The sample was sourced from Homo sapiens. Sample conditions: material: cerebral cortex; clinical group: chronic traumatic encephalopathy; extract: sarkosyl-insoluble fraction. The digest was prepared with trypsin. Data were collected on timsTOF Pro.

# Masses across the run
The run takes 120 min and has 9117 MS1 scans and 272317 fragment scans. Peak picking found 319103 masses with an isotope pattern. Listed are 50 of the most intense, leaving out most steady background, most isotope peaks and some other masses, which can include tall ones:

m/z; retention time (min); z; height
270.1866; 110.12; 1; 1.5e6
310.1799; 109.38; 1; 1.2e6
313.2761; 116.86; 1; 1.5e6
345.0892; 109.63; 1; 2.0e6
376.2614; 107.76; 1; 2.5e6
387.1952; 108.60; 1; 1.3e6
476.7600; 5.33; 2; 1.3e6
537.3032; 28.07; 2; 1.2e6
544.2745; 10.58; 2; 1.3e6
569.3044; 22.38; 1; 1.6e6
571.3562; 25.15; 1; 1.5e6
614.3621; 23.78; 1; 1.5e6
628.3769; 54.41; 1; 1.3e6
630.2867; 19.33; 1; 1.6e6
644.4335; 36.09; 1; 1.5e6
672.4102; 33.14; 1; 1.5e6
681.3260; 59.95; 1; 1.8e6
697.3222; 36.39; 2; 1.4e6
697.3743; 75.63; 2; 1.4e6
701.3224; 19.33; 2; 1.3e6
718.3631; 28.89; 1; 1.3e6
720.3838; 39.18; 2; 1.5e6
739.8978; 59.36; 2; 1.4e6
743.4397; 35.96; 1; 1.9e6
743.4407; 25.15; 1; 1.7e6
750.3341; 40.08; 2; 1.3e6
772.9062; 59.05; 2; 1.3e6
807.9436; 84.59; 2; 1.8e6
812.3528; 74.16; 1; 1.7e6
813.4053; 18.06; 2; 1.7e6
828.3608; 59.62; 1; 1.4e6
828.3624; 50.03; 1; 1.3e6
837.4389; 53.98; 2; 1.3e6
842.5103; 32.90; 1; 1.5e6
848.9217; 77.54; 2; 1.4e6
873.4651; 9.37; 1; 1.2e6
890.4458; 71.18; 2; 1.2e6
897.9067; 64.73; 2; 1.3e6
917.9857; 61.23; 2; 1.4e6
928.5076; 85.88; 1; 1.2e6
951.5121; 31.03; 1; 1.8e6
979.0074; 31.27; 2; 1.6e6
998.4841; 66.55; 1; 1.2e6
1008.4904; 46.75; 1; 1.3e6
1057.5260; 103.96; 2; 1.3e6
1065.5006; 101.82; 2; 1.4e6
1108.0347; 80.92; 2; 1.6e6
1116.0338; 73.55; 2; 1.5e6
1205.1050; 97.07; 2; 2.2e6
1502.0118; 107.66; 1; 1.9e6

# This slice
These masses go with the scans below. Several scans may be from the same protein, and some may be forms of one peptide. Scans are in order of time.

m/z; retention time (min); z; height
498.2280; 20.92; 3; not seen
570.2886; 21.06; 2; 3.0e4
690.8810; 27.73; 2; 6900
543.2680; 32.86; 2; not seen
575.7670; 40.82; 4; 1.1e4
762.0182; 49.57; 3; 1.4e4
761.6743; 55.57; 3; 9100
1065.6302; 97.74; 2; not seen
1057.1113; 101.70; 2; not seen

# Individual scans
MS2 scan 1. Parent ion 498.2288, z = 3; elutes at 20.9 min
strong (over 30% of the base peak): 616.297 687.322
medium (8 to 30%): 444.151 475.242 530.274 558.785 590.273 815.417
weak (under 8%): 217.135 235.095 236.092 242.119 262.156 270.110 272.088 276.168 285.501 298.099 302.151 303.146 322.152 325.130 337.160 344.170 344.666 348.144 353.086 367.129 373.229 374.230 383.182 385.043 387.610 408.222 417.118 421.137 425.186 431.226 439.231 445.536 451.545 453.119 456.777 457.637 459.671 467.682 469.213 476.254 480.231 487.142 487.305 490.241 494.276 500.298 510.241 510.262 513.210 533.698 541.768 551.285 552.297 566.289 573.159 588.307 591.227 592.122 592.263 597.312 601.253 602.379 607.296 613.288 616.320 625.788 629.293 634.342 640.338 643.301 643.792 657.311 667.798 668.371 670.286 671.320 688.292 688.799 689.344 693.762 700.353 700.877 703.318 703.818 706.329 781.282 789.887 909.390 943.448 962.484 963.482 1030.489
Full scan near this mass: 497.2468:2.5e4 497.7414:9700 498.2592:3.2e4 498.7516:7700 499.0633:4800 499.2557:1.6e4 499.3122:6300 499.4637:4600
Possible identities:
  SC(+71.04)DGPFKPDHYR (99%)
From: Adenosylhomocysteinase (AHCY, P23526)
Labelled peaks: y3 +HYR at 475.242, y4 +D at 590.273, y5 +P at 687.322, y6 +K at 815.417, y7 +F at 962.484, y8(2+) +P at 530.274, y9(2+) +G at 558.785, y10(2+) +D at 616.297, y11(2+) +C(+71.04) at 703.318, y11(3+) at 469.213, y10-18(2+) at 607.296, internal DGP at 270.110, internal GPF at 302.151, internal PDHY at 513.210, y11(2+)+i at 703.818, y7+i at 963.482

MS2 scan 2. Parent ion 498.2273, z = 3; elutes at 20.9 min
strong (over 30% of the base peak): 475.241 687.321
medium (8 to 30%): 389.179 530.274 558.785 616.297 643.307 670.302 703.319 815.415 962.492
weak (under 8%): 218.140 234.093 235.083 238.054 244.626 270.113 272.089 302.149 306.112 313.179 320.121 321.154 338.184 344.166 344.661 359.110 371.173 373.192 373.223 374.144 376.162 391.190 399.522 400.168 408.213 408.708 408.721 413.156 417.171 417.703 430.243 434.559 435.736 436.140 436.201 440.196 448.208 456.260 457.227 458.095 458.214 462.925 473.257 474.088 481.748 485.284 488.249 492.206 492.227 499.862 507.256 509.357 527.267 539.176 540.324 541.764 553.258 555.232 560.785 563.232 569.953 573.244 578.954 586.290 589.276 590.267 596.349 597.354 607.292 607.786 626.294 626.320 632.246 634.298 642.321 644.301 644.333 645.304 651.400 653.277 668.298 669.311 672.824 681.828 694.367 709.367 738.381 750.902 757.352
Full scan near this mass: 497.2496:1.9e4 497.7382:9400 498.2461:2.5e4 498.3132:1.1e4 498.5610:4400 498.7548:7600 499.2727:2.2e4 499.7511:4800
Same precursor as scan 1 and at about the same time. The peaks in common include scan 1's y4, y5, y6, y7, y8(2+), y9(2+), y10(2+) and y11(2+).
Possible identities:
  SC(+71.04)DGPFKPDHYR (99%)
From: Adenosylhomocysteinase (AHCY, P23526)
Labelled peaks: y2 +YR at 338.184, y3 +H at 475.241, y4 +D at 590.267, y5 +P at 687.321, y5(2+) at 344.166, y6 +K at 815.415, y6(2+) at 408.213, y7 +F at 962.492, y7(2+) at 481.748, y8(2+) +P at 530.274, y9(2+) +G at 558.785, y10(2+) +D at 616.297, y11(2+) +C(+71.04) at 703.319, y2-17 at 321.154, y3-17 at 458.214, y4-17 at 573.244, y5-18 at 669.311, y5-17 at 670.302, y10-18(2+) at 607.292, y10-17(2+) at 607.786, a2 at 234.093, prec-18(3+) at 492.227, internal GPF at 302.149, internal PFK at 373.223, internal GPFK at 430.243, internal FKPD at 488.249

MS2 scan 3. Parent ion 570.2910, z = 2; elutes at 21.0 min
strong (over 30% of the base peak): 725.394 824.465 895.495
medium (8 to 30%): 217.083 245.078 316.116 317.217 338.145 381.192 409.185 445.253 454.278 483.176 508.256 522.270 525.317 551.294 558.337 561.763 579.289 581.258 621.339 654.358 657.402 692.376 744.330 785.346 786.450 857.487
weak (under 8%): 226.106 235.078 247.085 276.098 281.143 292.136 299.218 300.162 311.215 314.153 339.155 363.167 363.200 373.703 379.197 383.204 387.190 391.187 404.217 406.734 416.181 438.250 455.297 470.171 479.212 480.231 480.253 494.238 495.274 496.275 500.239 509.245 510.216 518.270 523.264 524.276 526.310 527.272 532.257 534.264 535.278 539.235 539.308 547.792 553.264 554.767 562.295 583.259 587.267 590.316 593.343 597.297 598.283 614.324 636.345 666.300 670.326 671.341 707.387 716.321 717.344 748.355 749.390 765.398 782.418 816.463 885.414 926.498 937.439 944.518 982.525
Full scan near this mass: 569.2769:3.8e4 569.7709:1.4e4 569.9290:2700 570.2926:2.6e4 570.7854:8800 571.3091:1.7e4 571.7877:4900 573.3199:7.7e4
Possible identities:
  DEAVAEAHLGK (99%)
From: Adenosylhomocysteinase (AHCY, P23526)
Labelled peaks: y3 +LGK at 317.217, y4 +H at 454.278, y5 +A at 525.317, y6 +E at 654.358, y7 +A at 725.394, y7(2+) at 363.200, y8 +V at 824.465, y9 +A at 895.495, b2 +DE at 245.078, b3 +A at 316.116, y6-18 at 636.345, y7-18 at 707.387, y8-17(2+) at 404.217, a2 at 217.083, internal EAH at 338.145, internal AEAH at 409.185

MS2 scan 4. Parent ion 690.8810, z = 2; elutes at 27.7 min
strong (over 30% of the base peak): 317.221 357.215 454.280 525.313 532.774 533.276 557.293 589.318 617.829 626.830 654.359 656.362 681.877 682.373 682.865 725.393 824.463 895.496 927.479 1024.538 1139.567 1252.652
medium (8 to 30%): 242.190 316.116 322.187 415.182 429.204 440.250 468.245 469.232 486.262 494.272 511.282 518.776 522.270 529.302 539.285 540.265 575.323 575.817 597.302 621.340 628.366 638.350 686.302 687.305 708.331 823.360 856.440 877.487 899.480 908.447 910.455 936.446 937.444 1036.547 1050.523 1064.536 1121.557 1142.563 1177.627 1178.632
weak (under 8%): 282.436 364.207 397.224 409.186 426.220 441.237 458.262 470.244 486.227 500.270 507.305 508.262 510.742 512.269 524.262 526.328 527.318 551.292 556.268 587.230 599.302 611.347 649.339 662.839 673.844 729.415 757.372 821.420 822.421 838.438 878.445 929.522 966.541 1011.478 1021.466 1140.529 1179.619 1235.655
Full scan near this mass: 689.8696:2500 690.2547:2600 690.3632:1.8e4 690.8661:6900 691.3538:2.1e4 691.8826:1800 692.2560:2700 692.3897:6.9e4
Against scan 3, this peptide measures about 241.18 Da heavier. The peaks in common include scan 3's y3, y4, y5, y6, y7, y8 and y9. Moved by the same mass: scan 3's b2 to 486.262 (b4 here), b3 to 557.293 (b5 here).
Possible identities:
  KLDEAVAEAHLGK (99%)
From: Adenosylhomocysteinase (AHCY, P23526)
Labelled peaks: y3 +LGK at 317.221, y4 +H at 454.280, y5 +A at 525.313, y6 +E at 654.359, y7 +A at 725.393, y8 +V at 824.463, y9 +A at 895.496, y10 +E at 1024.538, y11 +D at 1139.567, y12 +L at 1252.652, y12(2+) at 626.830, b2 +KL at 242.190, b3 +D at 357.215, b4 +E at 486.262, b5 +A at 557.293, b6 +V at 656.362, b7(2+) +A at 364.207, b8 +E at 856.440, b9 +A at 927.479, b10 +H at 1064.536, b10(2+) at 532.774, b11 +L at 1177.627, b11(2+) at 589.318, b12(2+) +G at 617.829, y9-18 at 877.487, y11-18 at 1121.557, b4-18 at 468.245, b4-17 at 469.232, b5-18 at 539.285, b5-17 at 540.265, b6-18 at 638.350, b8-18 at 838.438, b9-17 at 910.455, b10-17(2+) at 524.262, a4 at 458.262, a5 at 529.302, a6 at 628.366, a9 at 899.480, a10 at 1036.547, prec-18(2+) at 681.877, prec-17(2+) at 682.373, internal DEA at 316.116, internal AHL at 322.187, internal AEAH at 409.186, internal DEAV at 415.182, b10(2+)+i at 533.276, b11+i at 1178.632

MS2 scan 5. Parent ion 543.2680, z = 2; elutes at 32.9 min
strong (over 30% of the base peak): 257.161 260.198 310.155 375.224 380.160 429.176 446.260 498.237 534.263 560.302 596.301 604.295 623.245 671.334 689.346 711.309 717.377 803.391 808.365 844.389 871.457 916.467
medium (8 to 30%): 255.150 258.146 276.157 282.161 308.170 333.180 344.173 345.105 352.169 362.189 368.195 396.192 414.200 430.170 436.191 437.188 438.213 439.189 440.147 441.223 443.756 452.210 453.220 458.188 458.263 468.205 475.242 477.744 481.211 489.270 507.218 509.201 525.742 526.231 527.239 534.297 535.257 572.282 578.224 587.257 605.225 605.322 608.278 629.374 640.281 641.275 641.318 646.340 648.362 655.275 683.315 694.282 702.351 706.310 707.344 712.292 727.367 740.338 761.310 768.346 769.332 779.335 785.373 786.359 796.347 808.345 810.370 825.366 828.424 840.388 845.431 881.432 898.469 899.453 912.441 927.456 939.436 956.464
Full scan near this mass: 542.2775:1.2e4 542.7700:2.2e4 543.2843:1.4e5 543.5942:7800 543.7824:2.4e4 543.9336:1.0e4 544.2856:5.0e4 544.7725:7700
Possible identities: unidentified

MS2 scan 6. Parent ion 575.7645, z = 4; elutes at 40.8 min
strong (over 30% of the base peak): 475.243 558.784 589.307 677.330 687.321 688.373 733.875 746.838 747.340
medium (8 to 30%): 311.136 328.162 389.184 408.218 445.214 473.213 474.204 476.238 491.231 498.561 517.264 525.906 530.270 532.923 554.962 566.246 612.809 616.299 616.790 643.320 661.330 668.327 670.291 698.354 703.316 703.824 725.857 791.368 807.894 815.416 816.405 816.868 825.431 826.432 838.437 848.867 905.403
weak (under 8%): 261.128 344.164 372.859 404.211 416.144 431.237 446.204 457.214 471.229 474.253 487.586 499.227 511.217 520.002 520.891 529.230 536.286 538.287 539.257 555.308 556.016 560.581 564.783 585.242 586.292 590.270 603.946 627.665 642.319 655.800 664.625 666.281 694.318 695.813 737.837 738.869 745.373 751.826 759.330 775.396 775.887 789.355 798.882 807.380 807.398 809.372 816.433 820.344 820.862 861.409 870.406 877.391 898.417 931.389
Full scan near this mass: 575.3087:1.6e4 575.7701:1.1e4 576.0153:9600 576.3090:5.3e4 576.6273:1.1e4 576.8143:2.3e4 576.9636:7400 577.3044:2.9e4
Against scan 1, this peptide measures about 807.36 Da heavier. Recurring here: scan 1's y3, y4, y5, y6, y8(2+), y9(2+), y10(2+) and y11(2+).
Possible identities:
  QAQYLGM(+15.99)SC(+71.04)DGPFKPDHYR (99%)
From: Adenosylhomocysteinase (AHCY, P23526)
Labelled peaks: y3 +HYR at 475.243, y4 +D at 590.270, y5 +P at 687.321, y5(2+) at 344.164, y6 +K at 815.416, y6(2+) at 408.218, y8(2+) +PF at 530.270, y9(2+) +G at 558.784, y9(3+) at 372.859, y10(2+) +D at 616.299, y11(2+) +C(+71.04) at 703.316, y12(2+) +S at 746.838, y13(2+) +M(+15.99) at 820.344, y14(2+) +G at 848.867, y14(3+) at 566.246, y15(2+) +L at 905.403, y15(3+) at 603.946, b3 +QAQ at 328.162, b4 +Y at 491.231, b6 +LG at 661.330, y5-17 at 670.291, y11-18(2+) at 694.318, y12-18(2+) at 737.837, y14-64(2+) at 816.868, b3-17 at 311.136, b4-18 at 473.213, b4-17 at 474.204, b5-18 at 586.292, b6-18 at 643.320, b8-18 at 877.391, y11(2+)+i at 703.824, y12(2+)+i at 747.340

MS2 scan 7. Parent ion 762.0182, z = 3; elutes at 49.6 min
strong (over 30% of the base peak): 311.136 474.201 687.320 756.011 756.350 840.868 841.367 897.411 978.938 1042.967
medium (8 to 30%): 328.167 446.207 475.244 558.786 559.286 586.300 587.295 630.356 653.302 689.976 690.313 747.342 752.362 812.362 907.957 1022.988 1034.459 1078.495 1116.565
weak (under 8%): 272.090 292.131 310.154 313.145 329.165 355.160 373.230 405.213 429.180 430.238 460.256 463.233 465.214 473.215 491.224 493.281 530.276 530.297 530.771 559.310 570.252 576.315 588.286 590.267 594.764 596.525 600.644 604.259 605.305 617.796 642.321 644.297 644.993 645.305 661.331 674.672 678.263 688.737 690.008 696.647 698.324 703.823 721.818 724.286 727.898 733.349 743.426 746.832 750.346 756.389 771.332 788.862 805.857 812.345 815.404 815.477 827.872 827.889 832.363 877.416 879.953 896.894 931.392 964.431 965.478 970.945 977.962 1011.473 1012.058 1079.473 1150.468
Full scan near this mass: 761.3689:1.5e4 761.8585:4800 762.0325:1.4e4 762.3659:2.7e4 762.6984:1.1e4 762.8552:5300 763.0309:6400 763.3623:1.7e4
Relative to scan 6, this peptide measures about 16.00 Da lighter. Recurring here: scan 6's b6, y3, y4, y5, y6, y8(2+), y9(2+) and y12(2+). Moved by the same mass, divided by the ion's charge: scan 6's y13(2+) to 812.362, y14(2+) to 840.868, y15(2+) to 897.411.
Possible identities:
  QAQYLGMSC(+71.04)DGPFKPDHYR (99%)
From: Adenosylhomocysteinase (AHCY, P23526)
Labelled peaks: y3 +HYR at 475.244, y4 +D at 590.267, y5 +P at 687.320, y6 +K at 815.404, y8(2+) +PF at 530.276, y9 +G at 1116.565, y9(2+) at 558.786, y12(2+) +SC(+71.04)D at 746.832, y13(2+) +M at 812.362, y14(2+) +G at 840.868, y15(2+) +L at 897.411, y16(2+) +Y at 978.938, y17(2+) +Q at 1042.967, y18(2+) +A at 1078.495, b3 +QAQ at 328.167, b4 +Y at 491.224, b6 +LG at 661.331, y14-17(2+) at 832.363, y17-17(2+) at 1034.459, b3-18 at 310.154, b3-17 at 311.136, b4-18 at 473.215, b4-17 at 474.201, b5-18 at 586.300, b6-17 at 644.297, b10-18 at 1150.468, b16-17(2+) at 896.894, a4 at 463.233, prec-18(3+) at 756.011, prec-17(3+) at 756.350, internal QY at 292.131, internal QYL at 405.213, internal YLGM at 465.214, y9(2+)+i at 559.286, y14(2+)+i at 841.367

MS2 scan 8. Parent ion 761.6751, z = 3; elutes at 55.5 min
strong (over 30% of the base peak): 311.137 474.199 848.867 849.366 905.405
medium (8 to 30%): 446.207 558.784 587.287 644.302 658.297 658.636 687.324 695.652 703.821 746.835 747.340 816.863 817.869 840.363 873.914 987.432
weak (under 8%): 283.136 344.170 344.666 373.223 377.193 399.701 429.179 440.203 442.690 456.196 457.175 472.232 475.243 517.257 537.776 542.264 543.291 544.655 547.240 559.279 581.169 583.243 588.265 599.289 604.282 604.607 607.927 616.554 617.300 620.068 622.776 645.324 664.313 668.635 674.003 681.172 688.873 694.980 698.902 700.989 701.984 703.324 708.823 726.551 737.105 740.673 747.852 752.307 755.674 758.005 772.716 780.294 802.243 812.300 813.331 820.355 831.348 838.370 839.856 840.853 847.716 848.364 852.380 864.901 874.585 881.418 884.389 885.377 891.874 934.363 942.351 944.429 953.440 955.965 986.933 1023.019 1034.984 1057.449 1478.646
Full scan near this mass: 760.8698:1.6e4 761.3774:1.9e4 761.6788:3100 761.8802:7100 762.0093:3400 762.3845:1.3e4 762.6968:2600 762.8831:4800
Relative to scan 6, this peptide measures about 17.03 Da lighter. The peaks in common include scan 6's y5, y5(2+), y9(2+), y11(2+), y12(2+), y13(2+), y14(2+) and y15(2+). Moved by the same mass: that scan's b3 to 311.137, b4 to 474.199, b6 to 644.302.
Possible identities:
  (-17.03)-QAQYLGM(+15.99)SC(+71.04)DGPFKPDHYR (99%)
From: Adenosylhomocysteinase (AHCY, P23526)
Labelled peaks: y3 +HYR at 475.243, y5 +PD at 687.324, y5(2+) at 344.170, y9(2+) at 558.784, y11(2+) +C(+71.04)D at 703.324, y12(2+) +S at 746.835, y13(2+) +M(+15.99) at 820.355, y14(2+) +G at 848.867, y15(2+) +L at 905.405, y16(2+) +Y at 986.933, y16(3+) at 658.297, b3 +(-17.03)-QAQ at 311.137, b4 +Y at 474.199, b5 +L at 587.287, b6 +G at 644.302, y6-17(2+) at 399.701, y14-64(2+) at 816.863, y14-18(2+) at 839.856, y14-17(2+) at 840.363, b4-18 at 456.196, b4-17 at 457.175, b15-18(2+) at 838.370, a3 at 283.136, a4 at 446.207, prec-18(3+) at 755.674, internal PFK at 373.223, y16(3+)+i at 658.636, y11(2+)+i at 703.821, y12(2+)+i at 747.340, y14(2+)+i at 849.366

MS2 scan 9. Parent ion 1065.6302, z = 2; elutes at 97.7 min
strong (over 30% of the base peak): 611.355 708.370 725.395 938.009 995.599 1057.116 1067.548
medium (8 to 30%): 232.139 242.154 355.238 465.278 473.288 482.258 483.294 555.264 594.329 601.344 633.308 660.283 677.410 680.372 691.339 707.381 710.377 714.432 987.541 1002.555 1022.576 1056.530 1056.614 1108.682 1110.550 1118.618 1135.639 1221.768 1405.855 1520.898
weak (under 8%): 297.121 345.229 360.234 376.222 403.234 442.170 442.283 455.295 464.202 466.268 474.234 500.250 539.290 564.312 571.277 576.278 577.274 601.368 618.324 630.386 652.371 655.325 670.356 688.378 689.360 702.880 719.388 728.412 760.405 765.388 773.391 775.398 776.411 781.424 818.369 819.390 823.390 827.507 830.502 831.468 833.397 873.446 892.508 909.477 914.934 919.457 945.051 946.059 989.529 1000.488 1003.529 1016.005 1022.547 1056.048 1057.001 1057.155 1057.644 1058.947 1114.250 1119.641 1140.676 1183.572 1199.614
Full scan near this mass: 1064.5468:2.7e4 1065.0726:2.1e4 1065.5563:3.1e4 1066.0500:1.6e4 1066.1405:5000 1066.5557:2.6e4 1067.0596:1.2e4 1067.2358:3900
Possible identities:
  QIIQQNPSLLPALLQQIGR (99%)
From: UV excision repair protein RAD23 homolog B (RAD23B, P54727)
Labelled peaks: y2 +GR at 232.139, y3 +I at 345.229, y4 +Q at 473.288, y5 +Q at 601.344, y6 +L at 714.432, y7 +L at 827.507, y9 +PA at 995.599, y10 +L at 1108.682, y11 +L at 1221.768, y13 +PS at 1405.855, y17(2+) at 945.051, b2 +QI at 242.154, b3 +I at 355.238, b4 +Q at 483.294, b5 +Q at 611.355, b6 +N at 725.395, b8 +PS at 909.477, b9 +L at 1022.576, b10 +L at 1135.639, b4-18 at 465.278, b4-17 at 466.268, b5-17 at 594.329, b6-18 at 707.381, b6-17 at 708.370, b10-17 at 1118.618, prec-18(2+) at 1056.614, prec-17(2+) at 1057.116

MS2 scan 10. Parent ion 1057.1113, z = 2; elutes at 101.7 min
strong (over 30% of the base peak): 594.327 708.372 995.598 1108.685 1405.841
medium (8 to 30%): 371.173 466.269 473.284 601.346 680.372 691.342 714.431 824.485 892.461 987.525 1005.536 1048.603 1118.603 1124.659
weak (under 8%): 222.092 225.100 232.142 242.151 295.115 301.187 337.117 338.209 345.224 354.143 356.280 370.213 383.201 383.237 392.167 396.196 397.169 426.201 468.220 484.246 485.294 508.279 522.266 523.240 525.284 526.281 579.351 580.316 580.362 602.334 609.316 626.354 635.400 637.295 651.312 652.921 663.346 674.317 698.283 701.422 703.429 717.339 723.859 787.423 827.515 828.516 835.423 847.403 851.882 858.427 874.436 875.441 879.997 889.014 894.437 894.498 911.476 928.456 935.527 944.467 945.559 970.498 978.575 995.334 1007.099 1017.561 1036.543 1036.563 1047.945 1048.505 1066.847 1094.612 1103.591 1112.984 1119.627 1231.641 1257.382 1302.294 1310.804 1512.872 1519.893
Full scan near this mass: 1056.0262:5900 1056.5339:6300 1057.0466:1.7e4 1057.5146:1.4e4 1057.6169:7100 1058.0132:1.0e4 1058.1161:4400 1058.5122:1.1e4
Relative to scan 9, the neutral mass is about 17.04 Da lighter. Recurring here: scan 9's y3, y4, y5, y6, y7, y9, y10 and y13. Shifted by that mass: that scan's b3 to 338.209, b5 to 594.327, b6 to 708.372, b9 to 1005.536, b10 to 1118.603.
Possible identities:
  (-17.03)-QIIQQNPSLLPALLQQIGR (99%)
From: UV excision repair protein RAD23 homolog B (RAD23B, P54727)
Labelled peaks: y2 +GR at 232.142, y3 +I at 345.224, y4 +Q at 473.284, y5 +Q at 601.346, y6 +L at 714.431, y7 +L at 827.515, y9 +PA at 995.598, y10 +L at 1108.685, y13 +PSL at 1405.841, y13(2+) at 703.429, y14 +N at 1519.893, y15(2+) +Q at 824.485, b3 +(-17.03)-QII at 338.209, b4 +Q at 466.269, b5 +Q at 594.327, b6 +N at 708.372, b8 +PS at 892.461, b9 +L at 1005.536, b10 +L at 1118.603, b14 at 1512.872, y9-17 at 978.575, y16-17(2+) at 879.997, b6-17 at 691.342, b7-18 at 787.423, b8-18 at 874.436, b8-17 at 875.441, b9-18 at 987.525, a6 at 680.372, prec-17(2+) at 1048.603, internal IQ at 242.151, internal QQNP at 468.220, internal PSLLPA at 579.351, y7+i at 828.516

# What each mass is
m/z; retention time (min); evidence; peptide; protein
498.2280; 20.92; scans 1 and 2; SC(+71.04)DGPFKPDHYR; AHCY
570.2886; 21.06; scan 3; DEAVAEAHLGK; AHCY
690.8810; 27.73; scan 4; KLDEAVAEAHLGK; AHCY
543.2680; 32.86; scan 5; not assigned; -
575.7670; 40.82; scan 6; QAQYLGM(+15.99)SC(+71.04)DGPFKPDHYR; AHCY
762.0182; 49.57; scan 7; QAQYLGMSC(+71.04)DGPFKPDHYR; AHCY
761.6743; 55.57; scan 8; (-17.03)-QAQYLGM(+15.99)SC(+71.04)DGPFKPDHYR; AHCY
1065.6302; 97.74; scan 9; QIIQQNPSLLPALLQQIGR; RAD23B
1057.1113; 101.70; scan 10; (-17.03)-QIIQQNPSLLPALLQQIGR; RAD23B

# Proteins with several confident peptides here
- Scans 1, 2, 3, 4, 6, 7 and 8: 4 peptides of Adenosylhomocysteinase (AHCY, P23526). These scans cover residues 389-401 and 413-431 of its 432 residues.